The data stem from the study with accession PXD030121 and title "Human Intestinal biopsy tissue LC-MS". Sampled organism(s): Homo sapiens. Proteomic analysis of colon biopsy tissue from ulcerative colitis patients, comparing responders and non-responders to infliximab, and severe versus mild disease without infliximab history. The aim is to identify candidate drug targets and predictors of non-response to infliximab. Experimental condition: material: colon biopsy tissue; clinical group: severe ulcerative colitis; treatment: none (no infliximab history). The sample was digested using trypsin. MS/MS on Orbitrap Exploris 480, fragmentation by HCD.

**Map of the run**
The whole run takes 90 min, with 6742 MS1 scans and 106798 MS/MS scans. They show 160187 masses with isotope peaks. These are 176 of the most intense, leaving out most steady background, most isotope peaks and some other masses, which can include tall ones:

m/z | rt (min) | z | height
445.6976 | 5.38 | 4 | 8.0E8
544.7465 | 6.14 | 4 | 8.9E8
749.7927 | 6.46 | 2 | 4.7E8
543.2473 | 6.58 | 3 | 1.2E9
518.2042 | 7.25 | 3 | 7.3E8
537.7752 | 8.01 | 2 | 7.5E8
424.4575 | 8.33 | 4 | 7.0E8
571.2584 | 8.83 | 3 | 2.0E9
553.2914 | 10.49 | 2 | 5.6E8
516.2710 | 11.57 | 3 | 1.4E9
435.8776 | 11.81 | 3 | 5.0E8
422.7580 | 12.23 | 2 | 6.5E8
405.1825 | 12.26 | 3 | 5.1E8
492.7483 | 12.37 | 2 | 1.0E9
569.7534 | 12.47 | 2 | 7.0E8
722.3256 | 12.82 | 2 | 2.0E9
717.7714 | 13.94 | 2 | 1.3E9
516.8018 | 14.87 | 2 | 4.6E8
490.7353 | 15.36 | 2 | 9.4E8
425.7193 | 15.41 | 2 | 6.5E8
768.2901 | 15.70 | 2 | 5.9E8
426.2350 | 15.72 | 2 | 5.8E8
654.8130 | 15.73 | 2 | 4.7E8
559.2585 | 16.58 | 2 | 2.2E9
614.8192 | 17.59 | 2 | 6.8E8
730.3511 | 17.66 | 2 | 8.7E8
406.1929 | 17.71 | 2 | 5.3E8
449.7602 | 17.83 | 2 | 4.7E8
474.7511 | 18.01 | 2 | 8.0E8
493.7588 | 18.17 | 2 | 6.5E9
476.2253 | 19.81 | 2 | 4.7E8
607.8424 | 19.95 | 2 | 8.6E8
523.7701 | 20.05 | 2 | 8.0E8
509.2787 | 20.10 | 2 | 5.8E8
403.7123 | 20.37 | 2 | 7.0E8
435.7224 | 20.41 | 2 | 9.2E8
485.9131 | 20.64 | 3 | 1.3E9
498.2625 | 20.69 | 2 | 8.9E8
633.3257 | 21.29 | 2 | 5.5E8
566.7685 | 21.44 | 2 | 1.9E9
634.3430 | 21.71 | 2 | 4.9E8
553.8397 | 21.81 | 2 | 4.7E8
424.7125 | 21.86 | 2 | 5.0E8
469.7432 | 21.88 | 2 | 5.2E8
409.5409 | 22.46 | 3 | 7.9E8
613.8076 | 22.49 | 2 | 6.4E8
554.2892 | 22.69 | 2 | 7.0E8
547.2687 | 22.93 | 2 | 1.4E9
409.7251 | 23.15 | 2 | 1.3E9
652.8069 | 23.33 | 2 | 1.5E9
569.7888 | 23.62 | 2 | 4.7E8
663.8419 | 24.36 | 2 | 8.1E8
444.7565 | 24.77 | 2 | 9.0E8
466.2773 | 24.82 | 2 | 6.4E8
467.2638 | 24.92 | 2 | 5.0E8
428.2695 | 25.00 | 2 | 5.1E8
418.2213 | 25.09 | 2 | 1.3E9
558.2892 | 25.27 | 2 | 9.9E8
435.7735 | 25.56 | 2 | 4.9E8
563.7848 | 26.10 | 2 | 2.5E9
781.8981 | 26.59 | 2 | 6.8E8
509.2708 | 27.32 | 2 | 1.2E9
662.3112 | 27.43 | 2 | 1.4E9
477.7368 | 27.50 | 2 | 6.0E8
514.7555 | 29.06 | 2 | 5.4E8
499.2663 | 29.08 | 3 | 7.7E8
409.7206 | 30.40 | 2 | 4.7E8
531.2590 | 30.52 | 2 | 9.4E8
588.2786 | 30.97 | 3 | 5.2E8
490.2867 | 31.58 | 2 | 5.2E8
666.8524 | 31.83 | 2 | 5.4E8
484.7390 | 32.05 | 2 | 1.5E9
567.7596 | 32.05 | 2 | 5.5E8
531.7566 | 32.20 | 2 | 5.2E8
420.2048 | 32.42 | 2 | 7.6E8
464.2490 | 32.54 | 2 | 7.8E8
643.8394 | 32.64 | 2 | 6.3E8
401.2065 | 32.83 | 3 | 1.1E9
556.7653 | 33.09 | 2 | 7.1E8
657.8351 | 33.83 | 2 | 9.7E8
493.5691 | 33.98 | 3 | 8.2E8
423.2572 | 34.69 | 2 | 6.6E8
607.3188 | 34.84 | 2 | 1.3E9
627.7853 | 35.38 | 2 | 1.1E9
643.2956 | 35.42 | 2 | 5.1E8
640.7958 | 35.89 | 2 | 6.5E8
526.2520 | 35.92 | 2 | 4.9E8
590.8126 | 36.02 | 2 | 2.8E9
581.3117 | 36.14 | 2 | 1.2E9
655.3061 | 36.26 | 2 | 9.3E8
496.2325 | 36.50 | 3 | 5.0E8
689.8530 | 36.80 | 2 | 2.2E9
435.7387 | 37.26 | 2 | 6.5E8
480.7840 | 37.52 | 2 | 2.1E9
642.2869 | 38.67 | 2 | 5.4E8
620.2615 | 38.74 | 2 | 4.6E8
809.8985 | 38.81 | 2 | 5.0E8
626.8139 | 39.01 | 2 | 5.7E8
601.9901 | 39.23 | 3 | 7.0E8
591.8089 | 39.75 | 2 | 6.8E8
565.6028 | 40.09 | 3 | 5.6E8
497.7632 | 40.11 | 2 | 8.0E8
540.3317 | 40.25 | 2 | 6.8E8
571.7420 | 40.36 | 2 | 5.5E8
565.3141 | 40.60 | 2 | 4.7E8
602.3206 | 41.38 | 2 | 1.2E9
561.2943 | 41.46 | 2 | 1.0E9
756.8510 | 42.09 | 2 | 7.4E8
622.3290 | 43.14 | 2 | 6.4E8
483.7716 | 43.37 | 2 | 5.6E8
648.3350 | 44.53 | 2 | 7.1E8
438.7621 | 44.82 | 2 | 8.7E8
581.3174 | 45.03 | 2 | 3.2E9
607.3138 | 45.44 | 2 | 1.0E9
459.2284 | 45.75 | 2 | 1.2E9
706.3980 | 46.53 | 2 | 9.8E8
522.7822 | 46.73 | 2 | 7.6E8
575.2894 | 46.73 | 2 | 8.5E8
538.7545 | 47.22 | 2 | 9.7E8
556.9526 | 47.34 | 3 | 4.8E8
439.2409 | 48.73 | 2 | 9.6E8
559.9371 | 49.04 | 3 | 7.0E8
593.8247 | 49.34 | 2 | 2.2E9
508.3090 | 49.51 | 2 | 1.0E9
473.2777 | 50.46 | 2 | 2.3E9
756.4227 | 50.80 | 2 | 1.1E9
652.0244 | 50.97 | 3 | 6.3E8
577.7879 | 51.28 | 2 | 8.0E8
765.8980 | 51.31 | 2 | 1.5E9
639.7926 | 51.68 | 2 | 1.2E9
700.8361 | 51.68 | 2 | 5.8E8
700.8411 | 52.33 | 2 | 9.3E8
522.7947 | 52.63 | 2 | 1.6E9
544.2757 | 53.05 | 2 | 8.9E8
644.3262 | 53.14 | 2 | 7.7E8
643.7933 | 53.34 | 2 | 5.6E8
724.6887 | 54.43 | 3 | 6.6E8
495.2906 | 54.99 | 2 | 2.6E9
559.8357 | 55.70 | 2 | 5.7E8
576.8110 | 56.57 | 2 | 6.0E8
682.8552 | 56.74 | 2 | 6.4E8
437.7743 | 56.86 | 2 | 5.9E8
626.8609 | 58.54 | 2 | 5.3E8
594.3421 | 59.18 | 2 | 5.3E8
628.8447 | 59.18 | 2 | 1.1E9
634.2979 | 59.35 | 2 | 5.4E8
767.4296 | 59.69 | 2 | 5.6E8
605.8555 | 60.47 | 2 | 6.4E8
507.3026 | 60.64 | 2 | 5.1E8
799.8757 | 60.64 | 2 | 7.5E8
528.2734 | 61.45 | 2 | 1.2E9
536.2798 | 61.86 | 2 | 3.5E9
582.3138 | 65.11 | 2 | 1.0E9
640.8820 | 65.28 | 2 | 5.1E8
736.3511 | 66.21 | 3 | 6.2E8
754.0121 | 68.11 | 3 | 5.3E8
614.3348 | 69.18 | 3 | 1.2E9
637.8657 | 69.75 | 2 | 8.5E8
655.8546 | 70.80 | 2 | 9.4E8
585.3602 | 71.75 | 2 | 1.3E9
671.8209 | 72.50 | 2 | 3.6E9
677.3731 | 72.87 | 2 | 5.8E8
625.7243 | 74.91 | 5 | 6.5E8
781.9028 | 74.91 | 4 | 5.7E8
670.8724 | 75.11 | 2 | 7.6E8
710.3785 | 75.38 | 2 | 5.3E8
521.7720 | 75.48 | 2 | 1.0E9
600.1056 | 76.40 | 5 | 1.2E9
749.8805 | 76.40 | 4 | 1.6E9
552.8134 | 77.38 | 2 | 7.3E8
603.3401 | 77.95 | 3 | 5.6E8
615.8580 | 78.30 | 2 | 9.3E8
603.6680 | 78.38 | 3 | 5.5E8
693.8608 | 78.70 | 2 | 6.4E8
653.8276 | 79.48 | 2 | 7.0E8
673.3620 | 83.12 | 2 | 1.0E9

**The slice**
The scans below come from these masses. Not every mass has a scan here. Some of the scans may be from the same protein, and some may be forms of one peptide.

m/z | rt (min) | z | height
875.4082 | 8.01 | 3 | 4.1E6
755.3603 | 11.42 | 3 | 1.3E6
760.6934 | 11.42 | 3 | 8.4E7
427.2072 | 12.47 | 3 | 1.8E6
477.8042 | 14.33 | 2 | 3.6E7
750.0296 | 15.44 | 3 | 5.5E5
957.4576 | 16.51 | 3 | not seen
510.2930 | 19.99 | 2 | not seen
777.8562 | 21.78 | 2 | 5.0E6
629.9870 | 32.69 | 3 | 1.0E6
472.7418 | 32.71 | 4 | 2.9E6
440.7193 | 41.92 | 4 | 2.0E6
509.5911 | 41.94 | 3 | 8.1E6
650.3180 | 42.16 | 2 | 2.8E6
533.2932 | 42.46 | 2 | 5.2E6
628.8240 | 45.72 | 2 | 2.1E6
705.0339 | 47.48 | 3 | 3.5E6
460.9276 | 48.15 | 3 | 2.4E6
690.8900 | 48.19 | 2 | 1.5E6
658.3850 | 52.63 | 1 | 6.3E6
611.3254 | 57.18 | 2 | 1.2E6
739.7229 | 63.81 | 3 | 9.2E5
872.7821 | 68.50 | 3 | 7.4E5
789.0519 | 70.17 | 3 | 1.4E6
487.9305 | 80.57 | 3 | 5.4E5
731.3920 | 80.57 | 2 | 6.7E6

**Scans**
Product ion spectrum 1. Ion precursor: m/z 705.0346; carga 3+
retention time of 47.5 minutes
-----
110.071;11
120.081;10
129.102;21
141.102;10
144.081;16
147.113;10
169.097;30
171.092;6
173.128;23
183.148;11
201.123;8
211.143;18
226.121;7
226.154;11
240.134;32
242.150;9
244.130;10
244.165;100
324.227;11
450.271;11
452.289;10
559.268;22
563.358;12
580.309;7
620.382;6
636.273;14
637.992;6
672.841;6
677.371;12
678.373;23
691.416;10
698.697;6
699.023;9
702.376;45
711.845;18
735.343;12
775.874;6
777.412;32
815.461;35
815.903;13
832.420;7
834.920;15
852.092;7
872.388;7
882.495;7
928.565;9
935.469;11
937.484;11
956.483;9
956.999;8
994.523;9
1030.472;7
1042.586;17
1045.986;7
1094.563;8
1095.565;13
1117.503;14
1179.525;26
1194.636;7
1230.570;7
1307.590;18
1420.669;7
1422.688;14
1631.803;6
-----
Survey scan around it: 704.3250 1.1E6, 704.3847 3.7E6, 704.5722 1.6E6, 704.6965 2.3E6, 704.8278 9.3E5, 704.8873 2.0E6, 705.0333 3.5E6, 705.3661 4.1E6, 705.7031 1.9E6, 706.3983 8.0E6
Peptide candidates:
  PAAPLIGAPANSEDTHLVDPK: 0.90
Ions assigned:
| m/z | ion |
|---|---|
| 147.113 | y1+ |
| 244.165 | y2+ |
| 1422.688 | y13+ |
| 711.845 | y13++ |
| 775.874 | y15++ |
| 832.420 | y16++ |
| 937.484 | y18++ |
| 169.097 | b2+ |
| 240.134 | b3+ |
| 450.271 | b5+ |
| 563.358 | b6+ |
| 620.382 | b7+ |
| 691.416 | b8+ |
| 935.469 | b19++ |
| 129.102 | y1-H2O+ |
| 226.154 | y2-H2O+ |
| 171.092 | y3-H2O++ |
| 141.102 | a2+ |
| 242.150 | int(IGA) |
| 324.227 | int(PLI) |
| 452.289 | int(PLIGA) |
| 110.071 | imm H |

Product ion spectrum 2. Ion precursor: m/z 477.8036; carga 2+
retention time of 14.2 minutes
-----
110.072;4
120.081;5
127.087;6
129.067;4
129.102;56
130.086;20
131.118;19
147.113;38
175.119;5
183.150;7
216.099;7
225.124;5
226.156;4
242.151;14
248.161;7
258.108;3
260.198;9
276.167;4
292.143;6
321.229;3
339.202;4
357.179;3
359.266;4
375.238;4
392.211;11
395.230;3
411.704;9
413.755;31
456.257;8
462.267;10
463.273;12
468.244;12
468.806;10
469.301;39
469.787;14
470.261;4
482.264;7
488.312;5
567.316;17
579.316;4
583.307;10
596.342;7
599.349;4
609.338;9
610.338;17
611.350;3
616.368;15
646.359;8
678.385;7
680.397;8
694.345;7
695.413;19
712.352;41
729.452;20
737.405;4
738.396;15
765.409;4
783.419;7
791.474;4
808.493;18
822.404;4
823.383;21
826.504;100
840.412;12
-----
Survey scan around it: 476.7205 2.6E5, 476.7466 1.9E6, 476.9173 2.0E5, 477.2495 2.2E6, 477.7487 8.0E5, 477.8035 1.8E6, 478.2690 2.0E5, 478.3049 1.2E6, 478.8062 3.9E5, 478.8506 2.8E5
Peptide candidates:
  KPIQEVLK: 0.99
Ions assigned:
| m/z | ion |
|---|---|
| 147.113 | y1+ |
| 260.198 | y2+ |
| 359.266 | y3+ |
| 488.312 | y4+ |
| 616.368 | y5+ |
| 729.452 | y6+ |
| 826.504 | y7+ |
| 413.755 | y7++ |
| 226.156 | b2+ |
| 596.342 | b5+ |
| 695.413 | b6+ |
| 808.493 | b7+ |
| 129.102 | y1-H2O+ |
| 130.086 | y1-NH3+ |
| 321.229 | b3-H2O+ |
| 579.316 | b5-NH3+ |
| 678.385 | b6-NH3+ |
| 339.202 | b6-H2O++ |
| 791.474 | b7-NH3+ |
| 242.151 | int(IQ) |
| 258.108 | int(QE) |
| 357.179 | int(QEV) |
| 468.244 | int(PIQE) |
| 470.261 | int(IQEV) |
| 567.316 | int(PIQEV) |
| 680.397 | int(PIQEVL) |

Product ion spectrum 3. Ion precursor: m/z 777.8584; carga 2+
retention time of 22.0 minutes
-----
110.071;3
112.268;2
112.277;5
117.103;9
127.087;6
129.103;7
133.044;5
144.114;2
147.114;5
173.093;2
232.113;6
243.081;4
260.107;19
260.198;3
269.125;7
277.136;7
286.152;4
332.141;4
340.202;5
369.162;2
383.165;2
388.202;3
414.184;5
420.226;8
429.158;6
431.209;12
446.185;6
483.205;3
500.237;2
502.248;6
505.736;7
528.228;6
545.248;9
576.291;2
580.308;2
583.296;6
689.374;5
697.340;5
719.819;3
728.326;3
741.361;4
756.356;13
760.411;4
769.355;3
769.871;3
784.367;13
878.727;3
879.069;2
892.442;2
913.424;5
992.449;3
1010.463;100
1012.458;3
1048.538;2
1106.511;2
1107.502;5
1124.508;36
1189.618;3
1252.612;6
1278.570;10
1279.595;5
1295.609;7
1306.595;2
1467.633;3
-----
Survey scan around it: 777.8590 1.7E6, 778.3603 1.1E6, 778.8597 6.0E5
Peptide candidates:
  VC[Carbamidomethyl]K[Carbamyl]NPESNYC[Carbamidomethyl]LK: 0.90
Ions assigned:
| m/z | ion |
|---|---|
| 147.114 | y1+ |
| 260.198 | y2+ |
| 420.226 | y3+ |
| 583.296 | y4+ |
| 697.340 | y5+ |
| 784.367 | y6+ |
| 913.424 | y7+ |
| 1010.463 | y8+ |
| 505.736 | y8++ |
| 1124.508 | y9+ |
| 1295.609 | y10+ |
| 728.326 | y11++ |
| 260.107 | b2+ |
| 431.209 | b3+ |
| 545.248 | b4+ |
| 129.103 | y1-H2O+ |
| 992.449 | y8-H2O+ |
| 1106.511 | y9-H2O+ |
| 1278.570 | y10-NH3+ |
| 719.819 | y11-NH3++ |
| 414.184 | b3-NH3+ |
| 528.228 | b4-NH3+ |
| 232.113 | a2+ |
| 769.355 | precursor-NH3++ |
| 286.152 | int(K[Carbamyl]N) |
| 332.141 | int(C[Carbamidomethyl]K[Carbamyl]) |
| 446.185 | int(C[Carbamidomethyl]K[Carbamyl]N) |
| 133.044 | imm C(cam) |

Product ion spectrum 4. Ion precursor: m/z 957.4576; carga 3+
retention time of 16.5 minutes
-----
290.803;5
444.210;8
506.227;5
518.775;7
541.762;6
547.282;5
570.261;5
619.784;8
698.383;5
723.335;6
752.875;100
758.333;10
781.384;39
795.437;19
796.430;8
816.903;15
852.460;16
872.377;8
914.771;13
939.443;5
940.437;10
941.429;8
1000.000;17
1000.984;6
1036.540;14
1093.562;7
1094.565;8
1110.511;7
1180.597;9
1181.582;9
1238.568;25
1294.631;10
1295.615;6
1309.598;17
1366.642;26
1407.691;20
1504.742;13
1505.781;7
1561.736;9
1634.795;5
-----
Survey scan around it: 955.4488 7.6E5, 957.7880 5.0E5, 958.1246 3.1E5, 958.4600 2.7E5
Peptide candidates:
  GAP[Oxidation]GEKGEGGP[Oxidation]P[Oxidation]GVAGPP[Oxidation]GGSGP[Oxidation]AGPP[Oxidation]GPQGVK: 0.30
  something else: 0.70
Ions assigned:
| m/z | ion |
|---|---|
| 698.383 | y7+ |
| 795.437 | y8+ |
| 852.460 | y9+ |
| 1036.540 | y11+ |
| 518.775 | y11++ |
| 1093.562 | y12+ |
| 547.282 | y12++ |
| 1180.597 | y13+ |
| 1294.631 | y15+ |
| 1407.691 | y16+ |
| 1504.742 | y17+ |
| 752.875 | y17++ |
| 781.384 | y18++ |
| 816.903 | y19++ |
| 914.771 | y31+++ |
| 570.261 | b13++ |
| 1238.568 | b14+ |
| 619.784 | b14++ |
| 1309.598 | b15+ |
| 1366.642 | b16+ |
| 723.335 | b17-H2O++ |
| 444.210 | int(EKGE) |
| 1094.565 | y12+ isotope |

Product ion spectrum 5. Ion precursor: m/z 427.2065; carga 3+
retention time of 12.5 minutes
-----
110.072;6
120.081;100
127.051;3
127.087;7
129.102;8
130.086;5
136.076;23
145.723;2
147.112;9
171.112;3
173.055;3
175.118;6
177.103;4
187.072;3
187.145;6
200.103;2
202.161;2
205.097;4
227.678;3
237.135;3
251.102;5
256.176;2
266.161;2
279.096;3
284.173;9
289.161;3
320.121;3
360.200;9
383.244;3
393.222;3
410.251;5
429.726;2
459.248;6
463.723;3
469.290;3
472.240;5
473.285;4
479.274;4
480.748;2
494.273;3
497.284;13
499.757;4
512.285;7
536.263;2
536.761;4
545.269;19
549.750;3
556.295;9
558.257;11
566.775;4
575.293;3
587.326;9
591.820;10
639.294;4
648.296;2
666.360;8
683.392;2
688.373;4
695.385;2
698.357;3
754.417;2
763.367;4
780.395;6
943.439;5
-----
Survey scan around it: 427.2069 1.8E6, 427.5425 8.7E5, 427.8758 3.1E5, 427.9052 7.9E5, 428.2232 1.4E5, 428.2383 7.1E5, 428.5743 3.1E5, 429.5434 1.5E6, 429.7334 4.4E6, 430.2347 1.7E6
Peptide candidates:
  FGDYNK[Carbamyl]EVHK: 0.90
Ions assigned:
| m/z | ion |
|---|---|
| 147.112 | y1+ |
| 284.173 | y2+ |
| 383.244 | y3+ |
| 512.285 | y4+ |
| 683.392 | y5+ |
| 480.748 | y7++ |
| 566.775 | y9++ |
| 205.097 | b2+ |
| 320.121 | b3+ |
| 129.102 | y1-H2O+ |
| 130.086 | y1-NH3+ |
| 266.161 | y2-H2O+ |
| 494.273 | y4-H2O+ |
| 666.360 | y5-NH3+ |
| 780.395 | y6-NH3+ |
| 472.240 | y7-NH3++ |
| 558.257 | b9-H2O++ |
| 177.103 | a2+ |
| 173.055 | int(GD) |
| 237.135 | int(VH) |
| 251.102 | int(DY-CO) |
| 279.096 | int(DY) |
| 110.072 | imm H |
| 120.081 | imm F |
| 136.076 | imm Y |

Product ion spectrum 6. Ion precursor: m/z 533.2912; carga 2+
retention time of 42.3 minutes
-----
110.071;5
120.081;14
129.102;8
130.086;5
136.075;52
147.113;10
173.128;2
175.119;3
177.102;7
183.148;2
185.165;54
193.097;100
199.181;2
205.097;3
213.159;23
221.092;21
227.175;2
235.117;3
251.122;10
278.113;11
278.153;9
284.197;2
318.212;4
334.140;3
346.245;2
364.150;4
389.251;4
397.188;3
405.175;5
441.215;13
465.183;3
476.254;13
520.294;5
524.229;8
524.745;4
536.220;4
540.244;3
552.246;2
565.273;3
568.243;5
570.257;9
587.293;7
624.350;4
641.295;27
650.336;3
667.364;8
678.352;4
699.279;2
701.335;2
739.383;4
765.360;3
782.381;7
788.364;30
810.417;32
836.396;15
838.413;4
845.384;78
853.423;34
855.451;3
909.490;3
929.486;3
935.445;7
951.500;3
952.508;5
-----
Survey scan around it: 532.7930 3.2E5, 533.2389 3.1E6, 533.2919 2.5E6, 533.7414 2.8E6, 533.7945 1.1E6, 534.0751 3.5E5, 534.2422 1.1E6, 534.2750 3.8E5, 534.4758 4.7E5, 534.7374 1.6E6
Peptide candidates:
  LVADFMAK[Carbamyl]K: 0.90
Ions assigned:
| m/z | ion |
|---|---|
| 147.113 | y1+ |
| 318.212 | y2+ |
| 389.251 | y3+ |
| 520.294 | y4+ |
| 667.364 | y5+ |
| 782.381 | y6+ |
| 853.423 | y7+ |
| 952.508 | y8+ |
| 213.159 | b2+ |
| 284.197 | b3+ |
| 129.102 | y1-H2O+ |
| 130.086 | y1-NH3+ |
| 650.336 | y5-NH3+ |
| 765.360 | y6-NH3+ |
| 836.396 | y7-NH3+ |
| 185.165 | a2+ |
| 334.140 | int(ADF) |
| 465.183 | int(ADFM) |
| 120.081 | imm F |

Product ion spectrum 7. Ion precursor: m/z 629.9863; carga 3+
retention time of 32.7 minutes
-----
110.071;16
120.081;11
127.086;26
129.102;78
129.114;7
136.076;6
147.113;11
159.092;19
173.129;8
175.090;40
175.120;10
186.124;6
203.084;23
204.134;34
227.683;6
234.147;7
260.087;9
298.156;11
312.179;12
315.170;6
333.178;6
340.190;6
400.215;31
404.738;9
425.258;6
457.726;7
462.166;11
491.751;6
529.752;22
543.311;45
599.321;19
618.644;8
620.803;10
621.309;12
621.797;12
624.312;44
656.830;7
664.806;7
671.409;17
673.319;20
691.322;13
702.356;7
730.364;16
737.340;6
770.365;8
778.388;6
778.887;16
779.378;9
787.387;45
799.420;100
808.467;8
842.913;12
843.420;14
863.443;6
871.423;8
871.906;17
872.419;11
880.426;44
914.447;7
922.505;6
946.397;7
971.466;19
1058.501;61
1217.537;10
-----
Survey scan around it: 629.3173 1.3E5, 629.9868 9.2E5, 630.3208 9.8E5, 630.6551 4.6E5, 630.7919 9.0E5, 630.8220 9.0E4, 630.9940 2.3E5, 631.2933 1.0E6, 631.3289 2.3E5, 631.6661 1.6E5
Peptide candidates:
  KWNFDFQNHKPLEGK: 0.99
Ions assigned:
| m/z | ion |
|---|---|
| 147.113 | y1+ |
| 204.134 | y2+ |
| 333.178 | y3+ |
| 543.311 | y5+ |
| 671.409 | y6+ |
| 808.467 | y7+ |
| 404.738 | y7++ |
| 922.505 | y8+ |
| 599.321 | y10++ |
| 656.830 | y11++ |
| 730.364 | y12++ |
| 787.387 | y13++ |
| 880.426 | y14++ |
| 691.322 | b5+ |
| 1217.537 | b9+ |
| 673.319 | b10++ |
| 778.388 | b12++ |
| 842.913 | b13++ |
| 871.423 | b14++ |
| 129.102 | y1-H2O+ |
| 186.124 | y2-H2O+ |
| 315.170 | y3-H2O+ |
| 778.887 | y13-NH3++ |
| 871.906 | y14-NH3++ |
| 298.156 | b2-NH3+ |
| 664.806 | b10-NH3++ |
| 624.312 | precursor-NH3+++ |
| 110.071 | imm H |
| 120.081 | imm F |
| 159.092 | imm W |
| 843.420 | b13++ isotope |

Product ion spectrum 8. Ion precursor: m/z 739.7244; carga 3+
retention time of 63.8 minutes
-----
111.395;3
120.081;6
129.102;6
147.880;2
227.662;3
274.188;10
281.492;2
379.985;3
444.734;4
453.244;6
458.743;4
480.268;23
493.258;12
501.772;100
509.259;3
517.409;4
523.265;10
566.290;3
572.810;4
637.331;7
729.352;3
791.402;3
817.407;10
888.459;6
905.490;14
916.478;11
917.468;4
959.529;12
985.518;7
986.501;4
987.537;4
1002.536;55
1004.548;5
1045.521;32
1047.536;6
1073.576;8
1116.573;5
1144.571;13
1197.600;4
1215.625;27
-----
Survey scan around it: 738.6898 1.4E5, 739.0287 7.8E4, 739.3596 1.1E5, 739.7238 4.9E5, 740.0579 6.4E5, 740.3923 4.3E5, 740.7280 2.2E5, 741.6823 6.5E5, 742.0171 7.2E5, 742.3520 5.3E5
Peptide candidates:
  KPFSIEDVEVAPPK[Carbamyl]AYEVR: 0.90
Ions assigned:
| m/z | ion |
|---|---|
| 274.188 | y2+ |
| 566.290 | y4+ |
| 637.331 | y5+ |
| 905.490 | y7+ |
| 453.244 | y7++ |
| 1002.536 | y8+ |
| 501.772 | y8++ |
| 1073.576 | y9+ |
| 817.407 | b7+ |
| 916.478 | b8+ |
| 458.743 | b8++ |
| 1045.521 | b9+ |
| 523.265 | b9++ |
| 1215.625 | b11+ |
| 791.402 | y6-NH3+ |
| 888.459 | y7-NH3+ |
| 444.734 | y7-NH3++ |
| 985.518 | y8-NH3+ |
| 493.258 | y8-NH3++ |
| 729.352 | int(PPK[Carbamyl]AYE) |
| 120.081 | imm F |

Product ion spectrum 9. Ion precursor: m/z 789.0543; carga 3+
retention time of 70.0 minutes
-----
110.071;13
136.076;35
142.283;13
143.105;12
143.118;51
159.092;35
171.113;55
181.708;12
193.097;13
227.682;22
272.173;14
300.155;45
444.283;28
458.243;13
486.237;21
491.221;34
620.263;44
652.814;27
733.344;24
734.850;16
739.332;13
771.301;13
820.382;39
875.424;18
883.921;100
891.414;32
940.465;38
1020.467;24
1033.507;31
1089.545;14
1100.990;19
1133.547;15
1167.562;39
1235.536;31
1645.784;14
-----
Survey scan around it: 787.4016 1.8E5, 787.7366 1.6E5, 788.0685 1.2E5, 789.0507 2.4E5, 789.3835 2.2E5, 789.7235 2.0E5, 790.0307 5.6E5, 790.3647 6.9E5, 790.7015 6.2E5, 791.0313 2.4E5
Peptide candidates:
  GLEWIGEIYHSGSTNYNPSLK: 0.90
Ions assigned:
| m/z | ion |
|---|---|
| 444.283 | y4+ |
| 1167.562 | y11+ |
| 652.814 | y12++ |
| 883.921 | y16++ |
| 940.465 | y17++ |
| 1033.507 | y18++ |
| 171.113 | b2+ |
| 300.155 | b3+ |
| 486.237 | b4+ |
| 143.118 | a2+ |
| 458.243 | a4+ |
| 110.071 | imm H |
| 136.076 | imm Y |
| 159.092 | imm W |

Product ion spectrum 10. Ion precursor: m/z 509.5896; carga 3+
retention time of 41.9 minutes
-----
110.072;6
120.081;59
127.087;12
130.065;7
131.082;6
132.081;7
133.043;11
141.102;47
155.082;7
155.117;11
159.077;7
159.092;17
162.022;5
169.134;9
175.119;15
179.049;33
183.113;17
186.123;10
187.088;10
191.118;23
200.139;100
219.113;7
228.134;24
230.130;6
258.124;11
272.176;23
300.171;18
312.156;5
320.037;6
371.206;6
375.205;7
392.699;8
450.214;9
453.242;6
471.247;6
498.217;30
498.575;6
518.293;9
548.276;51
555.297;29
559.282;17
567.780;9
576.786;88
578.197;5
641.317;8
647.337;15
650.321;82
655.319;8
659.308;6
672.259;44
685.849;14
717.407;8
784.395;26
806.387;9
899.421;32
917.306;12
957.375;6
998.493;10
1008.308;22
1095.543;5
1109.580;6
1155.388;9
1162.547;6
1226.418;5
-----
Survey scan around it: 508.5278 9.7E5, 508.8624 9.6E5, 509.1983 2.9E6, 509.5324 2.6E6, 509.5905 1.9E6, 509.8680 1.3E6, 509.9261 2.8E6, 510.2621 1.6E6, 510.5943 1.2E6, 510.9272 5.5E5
Peptide candidates:
  NLFGPVDHEELTR: 0.99
Ions assigned:
| m/z | ion |
|---|---|
| 175.119 | y1+ |
| 518.293 | y4+ |
| 647.337 | y5+ |
| 784.395 | y6+ |
| 392.699 | y6++ |
| 899.421 | y7+ |
| 450.214 | y7++ |
| 998.493 | y8+ |
| 1095.543 | y9+ |
| 548.276 | y9++ |
| 576.786 | y10++ |
| 650.321 | y11++ |
| 228.134 | b2+ |
| 375.205 | b3+ |
| 186.123 | y3-H2O++ |
| 567.780 | y10-H2O++ |
| 641.317 | y11-H2O++ |
| 200.139 | a2+ |
| 127.087 | int(GP-CO) |
| 155.082 | int(GP) |
| 312.156 | int(PVD) |
| 110.072 | imm H |
| 120.081 | imm F |

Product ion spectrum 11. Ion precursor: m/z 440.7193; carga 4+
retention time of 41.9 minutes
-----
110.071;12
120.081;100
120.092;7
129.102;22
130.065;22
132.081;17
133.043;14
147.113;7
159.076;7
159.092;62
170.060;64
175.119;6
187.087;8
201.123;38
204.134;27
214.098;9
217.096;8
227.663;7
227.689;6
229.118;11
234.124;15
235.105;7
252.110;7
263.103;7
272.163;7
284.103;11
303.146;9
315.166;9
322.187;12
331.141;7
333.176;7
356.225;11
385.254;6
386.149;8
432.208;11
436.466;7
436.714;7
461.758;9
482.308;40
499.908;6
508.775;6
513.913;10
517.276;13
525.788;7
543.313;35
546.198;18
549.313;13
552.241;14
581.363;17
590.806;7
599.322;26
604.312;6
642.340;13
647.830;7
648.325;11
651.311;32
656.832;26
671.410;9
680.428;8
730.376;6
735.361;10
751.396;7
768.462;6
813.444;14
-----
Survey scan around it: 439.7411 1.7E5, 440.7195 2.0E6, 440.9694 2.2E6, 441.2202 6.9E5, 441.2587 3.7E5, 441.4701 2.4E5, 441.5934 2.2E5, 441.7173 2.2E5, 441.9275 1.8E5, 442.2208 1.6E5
Compared with scan 7, this peptide measures about 128.09 Da lighter. Shared peaks include that scan's y1+, y2+, y3+, y5+, y6+, y10++, y11++ and y12++.
Peptide candidates:
  WNFDFQNHKPLEGK: 0.99
Ions assigned:
| m/z | ion |
|---|---|
| 147.113 | y1+ |
| 204.134 | y2+ |
| 333.176 | y3+ |
| 543.313 | y5+ |
| 272.163 | y5++ |
| 671.410 | y6+ |
| 461.758 | y8++ |
| 525.788 | y9++ |
| 599.322 | y10++ |
| 656.832 | y11++ |
| 730.376 | y12++ |
| 129.102 | y1-H2O+ |
| 315.166 | y3-H2O+ |
| 517.276 | y9-NH3++ |
| 590.806 | y10-NH3++ |
| 647.830 | y11-H2O++ |
| 648.325 | y11-NH3++ |
| 284.103 | b2-NH3+ |
| 546.198 | b4-NH3+ |
| 436.466 | precursor-NH3++++ |
| 235.105 | int(FD-CO) |
| 252.110 | int(NH) |
| 263.103 | int(FD) |
| 110.071 | imm H |
| 120.081 | imm F |
| 159.092 | imm W |
| 436.714 | precursor-NH3++++ isotope |

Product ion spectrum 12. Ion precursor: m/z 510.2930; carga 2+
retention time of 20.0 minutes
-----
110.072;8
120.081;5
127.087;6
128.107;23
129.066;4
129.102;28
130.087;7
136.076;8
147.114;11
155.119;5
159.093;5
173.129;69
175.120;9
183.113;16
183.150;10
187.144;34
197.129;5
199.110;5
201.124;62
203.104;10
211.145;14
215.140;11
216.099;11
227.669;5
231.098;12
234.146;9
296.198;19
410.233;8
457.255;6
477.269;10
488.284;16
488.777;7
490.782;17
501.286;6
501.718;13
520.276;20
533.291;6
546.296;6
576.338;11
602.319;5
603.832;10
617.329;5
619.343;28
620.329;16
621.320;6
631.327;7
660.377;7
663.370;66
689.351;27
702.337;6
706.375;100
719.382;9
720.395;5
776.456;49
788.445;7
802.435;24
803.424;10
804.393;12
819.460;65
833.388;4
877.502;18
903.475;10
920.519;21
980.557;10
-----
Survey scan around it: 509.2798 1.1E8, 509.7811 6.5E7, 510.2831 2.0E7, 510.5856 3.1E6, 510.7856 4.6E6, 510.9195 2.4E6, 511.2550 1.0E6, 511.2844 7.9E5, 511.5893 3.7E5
Peptide candidates:
  VTISVDK[Carbamyl]SK: 0.90
Ions assigned:
| m/z | ion |
|---|---|
| 147.114 | y1+ |
| 234.146 | y2+ |
| 520.276 | y4+ |
| 619.343 | y5+ |
| 706.375 | y6+ |
| 819.460 | y7+ |
| 410.233 | y7++ |
| 201.124 | b2+ |
| 129.102 | y1-H2O+ |
| 130.087 | y1-NH3+ |
| 602.319 | y5-NH3+ |
| 689.351 | y6-NH3+ |
| 802.435 | y7-NH3+ |
| 903.475 | y8-NH3+ |
| 183.113 | b2-H2O+ |
| 296.198 | b3-H2O+ |
| 173.129 | a2+ |
| 501.286 | precursor-H2O++ |
| 187.144 | int(TI-CO) |
| 197.129 | int(TI-H2O) |
| 215.140 | int(TI) |

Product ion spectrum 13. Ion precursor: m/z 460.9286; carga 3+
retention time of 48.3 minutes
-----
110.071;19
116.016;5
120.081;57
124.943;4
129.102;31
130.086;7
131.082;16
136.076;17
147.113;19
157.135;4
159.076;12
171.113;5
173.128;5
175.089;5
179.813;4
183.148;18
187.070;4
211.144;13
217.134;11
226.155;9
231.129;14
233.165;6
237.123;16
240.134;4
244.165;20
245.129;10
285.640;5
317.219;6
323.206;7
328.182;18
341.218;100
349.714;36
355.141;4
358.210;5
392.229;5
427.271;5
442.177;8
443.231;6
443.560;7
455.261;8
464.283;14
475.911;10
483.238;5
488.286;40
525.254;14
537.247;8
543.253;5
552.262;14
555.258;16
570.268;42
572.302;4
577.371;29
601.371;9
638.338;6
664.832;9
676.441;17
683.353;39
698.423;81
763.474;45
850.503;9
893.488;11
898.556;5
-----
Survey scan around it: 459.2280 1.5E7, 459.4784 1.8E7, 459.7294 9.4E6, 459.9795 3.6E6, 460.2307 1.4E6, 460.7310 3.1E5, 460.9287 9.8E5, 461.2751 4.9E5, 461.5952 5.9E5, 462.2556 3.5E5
Peptide candidates:
  KPPC[Carbamidomethyl]SLPLFPPK: 0.99
Ions assigned:
| m/z | ion |
|---|---|
| 147.113 | y1+ |
| 244.165 | y2+ |
| 341.218 | y3+ |
| 171.113 | y3++ |
| 488.286 | y4+ |
| 601.371 | y5+ |
| 698.423 | y6+ |
| 349.714 | y6++ |
| 226.155 | b2+ |
| 323.206 | b3+ |
| 483.238 | b4+ |
| 570.268 | b5+ |
| 285.640 | b5++ |
| 683.353 | b6+ |
| 893.488 | b8+ |
| 129.102 | y1-H2O+ |
| 130.086 | y1-NH3+ |
| 552.262 | b5-H2O+ |
| 183.148 | int(LP-CO) |
| 211.144 | int(LP) |
| 217.134 | int(FP-CO) |
| 245.129 | int(FP) |
| 355.141 | int(PPC[Carbamidomethyl]) |
| 358.210 | int(PLF) |
| 442.177 | int(PPC[Carbamidomethyl]S) |
| 555.258 | int(PPC[Carbamidomethyl]SL) |
| 120.081 | imm F |

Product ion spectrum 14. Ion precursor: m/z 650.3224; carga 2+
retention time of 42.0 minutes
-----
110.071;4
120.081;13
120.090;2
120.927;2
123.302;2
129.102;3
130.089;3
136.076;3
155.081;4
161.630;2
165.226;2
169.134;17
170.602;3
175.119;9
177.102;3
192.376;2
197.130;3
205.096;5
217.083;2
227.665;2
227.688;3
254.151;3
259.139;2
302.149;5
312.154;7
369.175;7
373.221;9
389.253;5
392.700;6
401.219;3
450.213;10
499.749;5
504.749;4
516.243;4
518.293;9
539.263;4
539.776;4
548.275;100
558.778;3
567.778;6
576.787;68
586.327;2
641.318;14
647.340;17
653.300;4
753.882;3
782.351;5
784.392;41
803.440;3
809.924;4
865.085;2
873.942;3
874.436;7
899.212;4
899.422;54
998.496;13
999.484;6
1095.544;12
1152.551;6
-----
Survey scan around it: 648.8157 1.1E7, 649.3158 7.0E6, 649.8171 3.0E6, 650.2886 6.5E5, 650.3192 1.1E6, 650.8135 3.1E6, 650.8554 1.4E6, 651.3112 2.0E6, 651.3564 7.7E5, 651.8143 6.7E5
Compared with scan 10, the neutral mass is about 227.12 Da lighter. Shared peaks include that scan's y6+, y6++, y7+, y7++, y8+, y9+, y9++ and y10++.
Peptide candidates:
  FGPVDHEELTR: 0.99
Ions assigned:
| m/z | ion |
|---|---|
| 175.119 | y1+ |
| 389.253 | y3+ |
| 518.293 | y4+ |
| 647.340 | y5+ |
| 784.392 | y6+ |
| 392.700 | y6++ |
| 899.422 | y7+ |
| 450.213 | y7++ |
| 998.496 | y8+ |
| 499.749 | y8++ |
| 1095.544 | y9+ |
| 548.275 | y9++ |
| 1152.551 | y10+ |
| 576.787 | y10++ |
| 205.096 | b2+ |
| 302.149 | b3+ |
| 401.219 | b4+ |
| 516.243 | b5+ |
| 653.300 | b6+ |
| 782.351 | b7+ |
| 259.139 | y2-NH3+ |
| 539.263 | y9-H2O++ |
| 567.778 | y10-H2O++ |
| 177.102 | a2+ |
| 373.221 | a4+ |
| 641.318 | precursor-H2O++ |
| 155.081 | int(GP) |
| 169.134 | int(PV-CO) |
| 197.130 | int(PV) |
| 254.151 | int(GPV) |
| 312.154 | int(PVD) |
| 369.175 | int(GPVD) |
| 110.071 | imm H |
| 120.081 | imm F |

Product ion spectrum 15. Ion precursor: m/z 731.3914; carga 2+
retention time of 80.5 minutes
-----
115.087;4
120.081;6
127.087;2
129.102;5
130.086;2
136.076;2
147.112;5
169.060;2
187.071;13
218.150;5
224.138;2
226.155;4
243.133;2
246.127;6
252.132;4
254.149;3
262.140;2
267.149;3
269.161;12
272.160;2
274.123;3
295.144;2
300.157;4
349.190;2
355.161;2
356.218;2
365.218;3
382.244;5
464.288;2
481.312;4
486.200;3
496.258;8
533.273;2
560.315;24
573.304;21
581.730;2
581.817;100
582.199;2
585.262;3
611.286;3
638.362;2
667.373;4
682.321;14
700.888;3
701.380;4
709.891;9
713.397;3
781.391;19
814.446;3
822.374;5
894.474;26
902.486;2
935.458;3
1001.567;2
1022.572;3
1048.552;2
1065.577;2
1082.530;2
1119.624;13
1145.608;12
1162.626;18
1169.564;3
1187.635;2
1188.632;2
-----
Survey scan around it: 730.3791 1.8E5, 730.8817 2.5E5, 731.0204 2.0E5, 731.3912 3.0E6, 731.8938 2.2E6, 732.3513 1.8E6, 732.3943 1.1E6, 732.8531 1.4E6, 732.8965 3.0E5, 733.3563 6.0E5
Peptide candidates:
  EGIPK[Carbamyl]LVADFMAK: 0.90
Ions assigned:
| m/z | ion |
|---|---|
| 147.112 | y1+ |
| 218.150 | y2+ |
| 349.190 | y3+ |
| 496.258 | y4+ |
| 611.286 | y5+ |
| 682.321 | y6+ |
| 781.391 | y7+ |
| 894.474 | y8+ |
| 1065.577 | y9+ |
| 1162.626 | y10+ |
| 581.817 | y10++ |
| 638.362 | y11++ |
| 187.071 | b2+ |
| 300.157 | b3+ |
| 129.102 | y1-H2O+ |
| 130.086 | y1-NH3+ |
| 1048.552 | y9-NH3+ |
| 1145.608 | y10-NH3+ |
| 573.304 | y10-NH3++ |
| 169.060 | b2-H2O+ |
| 272.160 | a3+ |
| 269.161 | int(PK[Carbamyl]) |
| 382.244 | int(IPK[Carbamyl]) |
| 481.312 | int(PK[Carbamyl]LV) |
| 667.373 | int(PK[Carbamyl]LVAD) |
| 120.081 | imm F |

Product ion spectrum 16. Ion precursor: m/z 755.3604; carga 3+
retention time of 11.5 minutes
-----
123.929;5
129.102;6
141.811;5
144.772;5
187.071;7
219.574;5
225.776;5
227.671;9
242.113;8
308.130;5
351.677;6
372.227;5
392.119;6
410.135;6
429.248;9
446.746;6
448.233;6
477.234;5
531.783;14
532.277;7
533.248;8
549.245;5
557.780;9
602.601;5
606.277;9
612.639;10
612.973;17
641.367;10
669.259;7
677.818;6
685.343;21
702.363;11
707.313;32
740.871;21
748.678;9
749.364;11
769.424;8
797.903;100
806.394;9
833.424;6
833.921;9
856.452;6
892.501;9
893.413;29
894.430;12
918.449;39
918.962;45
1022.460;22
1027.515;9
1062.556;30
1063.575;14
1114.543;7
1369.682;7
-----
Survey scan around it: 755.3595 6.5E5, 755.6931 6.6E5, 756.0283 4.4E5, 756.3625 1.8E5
Peptide candidates:
  GENGSPGAPGAP[Oxidation]GHP[Oxidation]GPP[Oxidation]GPVGPAGK: 0.25
  GENGSPGAPGAP[Oxidation]GHP[Oxidation]GPPGP[Oxidation]VGPAGK: 0.10
  something else: 0.65
Ions assigned (best match):
| m/z | ion |
|---|---|
| 372.227 | y4+ |
| 429.248 | y5+ |
| 892.501 | y10+ |
| 446.746 | y10++ |
| 1062.556 | y12+ |
| 531.783 | y12++ |
| 1369.682 | y15+ |
| 685.343 | y15++ |
| 749.364 | y17++ |
| 797.903 | y18++ |
| 833.424 | y19++ |
| 187.071 | b2+ |
| 129.102 | y1-H2O+ |
| 740.871 | y17-NH3++ |
| 1022.460 | b24-NH3++ |
| 242.113 | int(GSP) |
| 533.248 | int(PGAP[Oxidation]GH) |
| 833.921 | y19++ isotope |

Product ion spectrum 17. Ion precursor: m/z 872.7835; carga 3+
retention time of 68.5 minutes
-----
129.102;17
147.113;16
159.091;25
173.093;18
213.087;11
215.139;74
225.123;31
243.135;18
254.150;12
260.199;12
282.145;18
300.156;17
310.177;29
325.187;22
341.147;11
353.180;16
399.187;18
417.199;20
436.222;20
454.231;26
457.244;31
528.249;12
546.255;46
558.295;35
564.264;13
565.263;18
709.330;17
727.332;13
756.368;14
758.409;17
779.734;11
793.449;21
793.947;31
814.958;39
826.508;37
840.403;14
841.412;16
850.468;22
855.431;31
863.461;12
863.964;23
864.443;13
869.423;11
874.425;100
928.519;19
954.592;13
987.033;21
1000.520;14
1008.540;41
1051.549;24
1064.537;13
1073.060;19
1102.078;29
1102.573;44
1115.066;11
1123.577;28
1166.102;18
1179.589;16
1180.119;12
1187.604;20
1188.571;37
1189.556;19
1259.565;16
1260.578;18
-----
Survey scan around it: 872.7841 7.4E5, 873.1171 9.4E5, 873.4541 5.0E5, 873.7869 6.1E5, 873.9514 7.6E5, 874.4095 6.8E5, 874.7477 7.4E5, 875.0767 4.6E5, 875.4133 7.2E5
Compared with scan 2, the neutral mass is about 1661.74 Da heavier. Recurring here: that scan's y1+, y2+ and y7+.
Peptide candidates:
  ELGATEC[Carbamidomethyl]INPQDYK[Carbamyl]KPIQEVLK: 0.75
  ELGATEC[Carbamidomethyl]INPQDYKK[Carbamyl]PIQEVLK: 0.05
  something else: 0.20
Ions assigned (best match):
| m/z | ion |
|---|---|
| 147.113 | y1+ |
| 260.199 | y2+ |
| 826.508 | y7+ |
| 954.592 | y8+ |
| 814.958 | y13++ |
| 928.519 | y15++ |
| 1008.540 | y16++ |
| 1073.060 | y17++ |
| 1123.577 | y18++ |
| 1187.604 | y20++ |
| 243.135 | b2+ |
| 300.156 | b3+ |
| 129.102 | y1-H2O+ |
| 863.461 | y14-NH3++ |
| 1064.537 | y17-NH3++ |
| 1115.066 | y18-NH3++ |
| 225.123 | b2-H2O+ |
| 282.145 | b3-H2O+ |
| 353.180 | b4-H2O+ |
| 454.231 | b5-H2O+ |
| 215.139 | a2+ |
| 325.187 | int(INP) |
| 341.147 | int(PQD) |
| 863.964 | y14-NH3++ isotope |

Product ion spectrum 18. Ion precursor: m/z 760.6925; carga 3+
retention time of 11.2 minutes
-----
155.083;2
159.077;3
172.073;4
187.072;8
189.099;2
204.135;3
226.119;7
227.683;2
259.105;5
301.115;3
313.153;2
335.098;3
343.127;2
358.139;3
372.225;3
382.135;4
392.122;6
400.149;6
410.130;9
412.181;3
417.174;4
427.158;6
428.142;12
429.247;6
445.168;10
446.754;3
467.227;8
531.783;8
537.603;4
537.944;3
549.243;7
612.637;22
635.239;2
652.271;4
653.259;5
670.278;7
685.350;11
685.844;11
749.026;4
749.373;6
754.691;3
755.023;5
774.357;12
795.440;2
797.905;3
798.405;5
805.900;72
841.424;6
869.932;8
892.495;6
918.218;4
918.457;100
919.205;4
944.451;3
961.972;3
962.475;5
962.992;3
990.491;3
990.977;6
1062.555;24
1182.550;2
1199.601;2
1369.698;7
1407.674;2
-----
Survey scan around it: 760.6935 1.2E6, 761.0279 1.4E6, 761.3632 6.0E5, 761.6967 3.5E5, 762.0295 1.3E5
Peptide candidates:
  GENGSPGAP[Oxidation]GAP[Oxidation]GHP[Oxidation]GPP[Oxidation]GPVGPAGK: 0.70
  something else: 0.30
Ions assigned:
| m/z | ion |
|---|---|
| 204.135 | y2+ |
| 372.225 | y4+ |
| 429.247 | y5+ |
| 795.440 | y9+ |
| 892.495 | y10+ |
| 446.754 | y10++ |
| 1062.555 | y12+ |
| 531.783 | y12++ |
| 1199.601 | y13+ |
| 1369.698 | y15+ |
| 685.350 | y15++ |
| 749.373 | y17++ |
| 805.900 | y18++ |
| 841.424 | y19++ |
| 869.932 | y20++ |
| 918.457 | y21++ |
| 961.972 | y22++ |
| 990.491 | y23++ |
| 187.072 | b2+ |
| 301.115 | b3+ |
| 358.139 | b4+ |
| 445.168 | b5+ |
| 670.278 | b8+ |
| 427.158 | b5-H2O+ |
| 428.142 | b5-NH3+ |
| 652.271 | b8-H2O+ |
| 653.259 | b8-NH3+ |
| 159.077 | a2+ |
| 417.174 | a5+ |
| 754.691 | precursor-H2O+++ |
| 755.023 | precursor-NH3+++ |
| 155.083 | int(PG) |
| 172.073 | int(NG) |
| 226.119 | int(PGA) |
| 259.105 | int(NGS) |
| 313.153 | int(SPGA) |
| 412.181 | int(P[Oxidation]GAP[Oxidation]G) |
| 467.227 | int(PGAP[Oxidation]GA) |
| 549.243 | int(P[Oxidation]GAP[Oxidation]GH) |
| 962.475 | y22++ isotope |

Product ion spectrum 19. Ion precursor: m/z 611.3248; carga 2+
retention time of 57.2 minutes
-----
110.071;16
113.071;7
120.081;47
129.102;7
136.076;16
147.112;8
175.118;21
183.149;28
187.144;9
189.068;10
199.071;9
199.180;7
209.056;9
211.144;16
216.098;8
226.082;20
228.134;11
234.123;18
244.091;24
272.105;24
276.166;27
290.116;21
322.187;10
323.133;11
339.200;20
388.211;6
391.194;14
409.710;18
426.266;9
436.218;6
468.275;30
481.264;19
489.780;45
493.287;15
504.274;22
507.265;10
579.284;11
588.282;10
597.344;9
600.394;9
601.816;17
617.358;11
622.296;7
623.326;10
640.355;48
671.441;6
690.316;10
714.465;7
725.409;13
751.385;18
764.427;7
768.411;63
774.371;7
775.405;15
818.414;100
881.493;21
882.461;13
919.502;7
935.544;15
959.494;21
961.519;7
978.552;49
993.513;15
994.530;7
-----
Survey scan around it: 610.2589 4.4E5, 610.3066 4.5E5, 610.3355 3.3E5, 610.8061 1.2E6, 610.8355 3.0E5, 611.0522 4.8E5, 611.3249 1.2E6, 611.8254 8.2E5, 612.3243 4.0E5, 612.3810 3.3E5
Peptide candidates:
  ENPLQFK[Carbamyl]FR: 0.90
Ions assigned:
| m/z | ion |
|---|---|
| 175.118 | y1+ |
| 322.187 | y2+ |
| 493.287 | y3+ |
| 640.355 | y4+ |
| 768.411 | y5+ |
| 881.493 | y6+ |
| 978.552 | y7+ |
| 489.780 | y7++ |
| 244.091 | b2+ |
| 623.326 | y4-NH3+ |
| 751.385 | y5-NH3+ |
| 961.519 | y7-NH3+ |
| 481.264 | y7-NH3++ |
| 226.082 | b2-H2O+ |
| 323.133 | b3-H2O+ |
| 436.218 | b4-H2O+ |
| 216.098 | a2+ |
| 183.149 | int(PL-CO) |
| 211.144 | int(PL) |
| 339.200 | int(PLQ) |
| 120.081 | imm F |

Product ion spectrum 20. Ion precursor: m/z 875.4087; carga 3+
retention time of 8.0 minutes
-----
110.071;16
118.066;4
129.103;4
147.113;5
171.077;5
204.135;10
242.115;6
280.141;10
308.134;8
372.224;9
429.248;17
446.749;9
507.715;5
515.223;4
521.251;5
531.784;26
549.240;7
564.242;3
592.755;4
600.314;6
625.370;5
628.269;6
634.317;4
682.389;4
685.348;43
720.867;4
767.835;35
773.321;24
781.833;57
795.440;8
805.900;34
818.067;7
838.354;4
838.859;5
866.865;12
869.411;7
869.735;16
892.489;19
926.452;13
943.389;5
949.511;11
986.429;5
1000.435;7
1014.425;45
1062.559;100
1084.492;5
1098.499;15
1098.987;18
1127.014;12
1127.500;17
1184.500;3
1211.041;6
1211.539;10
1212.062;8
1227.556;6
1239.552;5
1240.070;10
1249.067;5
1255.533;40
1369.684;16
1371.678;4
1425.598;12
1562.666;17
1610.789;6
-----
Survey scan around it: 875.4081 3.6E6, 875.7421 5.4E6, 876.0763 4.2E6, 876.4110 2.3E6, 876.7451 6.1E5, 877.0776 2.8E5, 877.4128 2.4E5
Peptide candidates:
  GDRGENGSP[Oxidation]GAP[Oxidation]GAP[Oxidation]GHP[Oxidation]GPP[Oxidation]GPVGPAGK: 0.75
  something else: 0.25
Ions assigned:
| m/z | ion |
|---|---|
| 147.113 | y1+ |
| 204.135 | y2+ |
| 372.224 | y4+ |
| 429.248 | y5+ |
| 625.370 | y7+ |
| 682.389 | y8+ |
| 795.440 | y9+ |
| 892.489 | y10+ |
| 446.749 | y10++ |
| 949.511 | y11+ |
| 1062.559 | y12+ |
| 531.784 | y12++ |
| 600.314 | y13++ |
| 1369.684 | y15+ |
| 685.348 | y15++ |
| 720.867 | y16++ |
| 1610.789 | y18+ |
| 805.900 | y18++ |
| 926.452 | y21++ |
| 515.223 | b5+ |
| 773.321 | b8+ |
| 943.389 | b10+ |
| 1014.425 | b11+ |
| 507.715 | b11++ |
| 564.242 | b12++ |
| 1184.500 | b13+ |
| 592.755 | b13++ |
| 1255.533 | b14+ |
| 628.269 | b14++ |
| 1425.598 | b16+ |
| 1562.666 | b17+ |
| 781.833 | b17++ |
| 838.354 | b18++ |
| 866.865 | b19++ |
| 1000.435 | b22++ |
| 1098.499 | b24++ |
| 1127.014 | b25++ |
| 1211.041 | b27++ |
| 1239.552 | b28++ |
| 129.103 | y1-H2O+ |
| 986.429 | a11+ |
| 869.411 | precursor-H2O+++ |
| 869.735 | precursor-NH3+++ |
| 171.077 | int(P[Oxidation]G) |
| 242.115 | int(P[Oxidation]GA) |
| 308.134 | int(P[Oxidation]GH) |
| 549.240 | int(P[Oxidation]GAP[Oxidation]GH) |
| 110.071 | imm H |
| 838.859 | b18++ isotope |
| 1211.539 | b27++ isotope |

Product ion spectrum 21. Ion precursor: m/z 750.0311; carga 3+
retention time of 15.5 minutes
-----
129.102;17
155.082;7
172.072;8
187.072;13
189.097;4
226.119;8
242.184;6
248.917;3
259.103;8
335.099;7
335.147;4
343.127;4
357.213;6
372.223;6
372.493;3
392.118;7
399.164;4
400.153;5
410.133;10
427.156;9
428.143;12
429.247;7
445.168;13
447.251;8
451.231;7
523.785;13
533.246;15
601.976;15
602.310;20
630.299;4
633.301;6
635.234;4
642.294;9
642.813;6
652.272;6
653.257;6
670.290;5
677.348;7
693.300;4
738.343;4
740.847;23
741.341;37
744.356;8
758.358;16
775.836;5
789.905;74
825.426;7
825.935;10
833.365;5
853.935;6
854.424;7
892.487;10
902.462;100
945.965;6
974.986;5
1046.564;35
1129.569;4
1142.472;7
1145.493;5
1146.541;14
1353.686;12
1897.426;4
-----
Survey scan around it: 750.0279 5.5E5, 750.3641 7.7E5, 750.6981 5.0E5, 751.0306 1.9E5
Peptide candidates:
  GENGSPGAPGAP[Oxidation]GHPGPP[Oxidation]GPVGPAGK: 0.35
  something else: 0.65
Ions assigned:
| m/z | ion |
|---|---|
| 372.223 | y4+ |
| 429.247 | y5+ |
| 892.487 | y10+ |
| 1046.564 | y12+ |
| 523.785 | y12++ |
| 1353.686 | y15+ |
| 677.348 | y15++ |
| 789.905 | y18++ |
| 825.426 | y19++ |
| 853.935 | y20++ |
| 902.462 | y21++ |
| 945.965 | y22++ |
| 187.072 | b2+ |
| 445.168 | b5+ |
| 670.290 | b8+ |
| 129.102 | y1-H2O+ |
| 427.156 | b5-H2O+ |
| 428.143 | b5-NH3+ |
| 652.272 | b8-H2O+ |
| 653.257 | b8-NH3+ |
| 744.356 | precursor-NH3+++ |
| 155.082 | int(PG) |
| 172.072 | int(NG) |
| 226.119 | int(PGA) |
| 259.103 | int(NGS) |
| 451.231 | int(PGAPGA) |
| 533.246 | int(PGAP[Oxidation]GH) |
| 825.935 | y19++ isotope |

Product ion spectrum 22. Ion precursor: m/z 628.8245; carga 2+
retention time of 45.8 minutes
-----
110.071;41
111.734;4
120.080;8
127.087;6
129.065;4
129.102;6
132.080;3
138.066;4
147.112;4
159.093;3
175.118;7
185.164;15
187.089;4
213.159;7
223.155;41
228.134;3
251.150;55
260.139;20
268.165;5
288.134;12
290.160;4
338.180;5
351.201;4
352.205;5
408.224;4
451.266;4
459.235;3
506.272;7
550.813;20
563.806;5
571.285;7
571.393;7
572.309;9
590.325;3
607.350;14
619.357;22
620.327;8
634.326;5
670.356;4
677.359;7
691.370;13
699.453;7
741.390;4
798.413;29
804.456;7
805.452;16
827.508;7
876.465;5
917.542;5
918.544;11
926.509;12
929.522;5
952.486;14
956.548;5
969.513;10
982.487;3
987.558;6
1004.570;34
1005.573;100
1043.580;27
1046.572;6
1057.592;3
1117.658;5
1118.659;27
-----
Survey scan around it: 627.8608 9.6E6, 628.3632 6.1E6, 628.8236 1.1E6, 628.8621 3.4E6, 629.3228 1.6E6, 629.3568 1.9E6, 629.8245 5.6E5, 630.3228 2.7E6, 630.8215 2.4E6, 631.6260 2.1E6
Peptide candidates:
  TWK[Carbamyl]GAVYGGFK: 0.90
Ions assigned:
| m/z | ion |
|---|---|
| 147.112 | y1+ |
| 351.201 | y3+ |
| 408.224 | y4+ |
| 571.285 | y5+ |
| 670.356 | y6+ |
| 741.390 | y7+ |
| 798.413 | y8+ |
| 969.513 | y9+ |
| 288.134 | b2+ |
| 459.235 | b3+ |
| 129.102 | y1-H2O+ |
| 952.486 | y9-NH3+ |
| 260.139 | a2+ |
| 120.080 | imm F |
| 159.093 | imm W |

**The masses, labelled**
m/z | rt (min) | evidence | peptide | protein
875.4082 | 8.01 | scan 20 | GDRGENGSP[Oxidation]GAP[Oxidation]GAP[Oxidation]GHP[Oxidation]GPP[Oxidation]GPVGPAGK (uncertain) | COL3A1, if the peptide is right
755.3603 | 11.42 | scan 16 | GENGSPGAPGAP[Oxidation]GHP[Oxidation]GPP[Oxidation]GPVGPAGK (only a guess) | COL3A1, if the peptide is right
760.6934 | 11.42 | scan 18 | GENGSPGAP[Oxidation]GAP[Oxidation]GHP[Oxidation]GPP[Oxidation]GPVGPAGK (uncertain) | COL3A1, if the peptide is right
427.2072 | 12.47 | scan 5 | FGDYNK[Carbamyl]EVHK | EZR
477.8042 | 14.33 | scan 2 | KPIQEVLK | ADH1B (or a close relative)
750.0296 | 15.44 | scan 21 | GENGSPGAPGAP[Oxidation]GHPGPP[Oxidation]GPVGPAGK (only a guess) | COL3A1, if the peptide is right
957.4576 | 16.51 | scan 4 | GAP[Oxidation]GEKGEGGP[Oxidation]P[Oxidation]GVAGPP[Oxidation]GGSGP[Oxidation]AGPP[Oxidation]GPQGVK (only a guess) | COL3A1, if the peptide is right
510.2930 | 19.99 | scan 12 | VTISVDK[Carbamyl]SK | IGHV4-4
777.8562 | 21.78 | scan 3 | VC[Carbamidomethyl]K[Carbamyl]NPESNYC[Carbamidomethyl]LK | ADH1B
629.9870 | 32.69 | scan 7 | KWNFDFQNHKPLEGK | CDKN1B
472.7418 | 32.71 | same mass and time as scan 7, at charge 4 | KWNFDFQNHKPLEGK | CDKN1B
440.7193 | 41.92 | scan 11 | WNFDFQNHKPLEGK | CDKN1B
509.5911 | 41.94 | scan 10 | NLFGPVDHEELTR | CDKN1B
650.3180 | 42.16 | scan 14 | FGPVDHEELTR | CDKN1B
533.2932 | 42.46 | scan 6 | LVADFMAK[Carbamyl]K | ADH1B (or a close relative)
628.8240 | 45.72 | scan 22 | TWK[Carbamyl]GAVYGGFK | ADH1B
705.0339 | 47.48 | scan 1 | PAAPLIGAPANSEDTHLVDPK | CDKN1B
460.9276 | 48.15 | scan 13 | KPPC[Carbamidomethyl]SLPLFPPK | RCSD1
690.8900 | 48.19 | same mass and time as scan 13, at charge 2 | KPPC[Carbamidomethyl]SLPLFPPK | RCSD1
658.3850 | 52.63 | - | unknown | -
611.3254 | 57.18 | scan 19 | ENPLQFK[Carbamyl]FR | EZR (or a close relative)
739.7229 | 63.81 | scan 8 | KPFSIEDVEVAPPK[Carbamyl]AYEVR | ADH1B
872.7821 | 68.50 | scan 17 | ELGATEC[Carbamidomethyl]INPQDYK[Carbamyl]KPIQEVLK (uncertain) | ADH1B (or a close relative), if the peptide is right
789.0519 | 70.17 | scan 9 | GLEWIGEIYHSGSTNYNPSLK | IGHV4-4
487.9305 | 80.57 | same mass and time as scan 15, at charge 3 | EGIPK[Carbamyl]LVADFMAK | ADH1B
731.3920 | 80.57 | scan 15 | EGIPK[Carbamyl]LVADFMAK | ADH1B

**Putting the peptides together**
- Scans 1, 7, 10, 11 and 14: 5 peptides of Cyclin-dependent kinase inhibitor 1B (CDKN1B, P46527). These scans cover residues 31-43, 59-73 and 114-134 of its 198 residues.
- Scans 2, 3, 6, 8, 15 and 22: 6 peptides of All-trans-retinol dehydrogenase [NAD(+)] ADH1B (ADH1B, P00325). These scans cover residues 20-38, 103-114, 249-256, 314-324 and 327-340 of its 375 residues. 2 of the peptides could also come from a close relative. Scan 17 may belong here too.
- Scans 5 and 19: 2 peptides of Ezrin (EZR, P15311). These scans cover residues 73-81 and 134-143 of its 586 residues. 1 of the peptides could also come from a close relative.
- Scans 9 and 12: 2 peptides of Immunoglobulin heavy variable 4-4 (IGHV4-4, A0A075B6R2). These scans cover residues 64-84 and 87-95 of its 117 residues.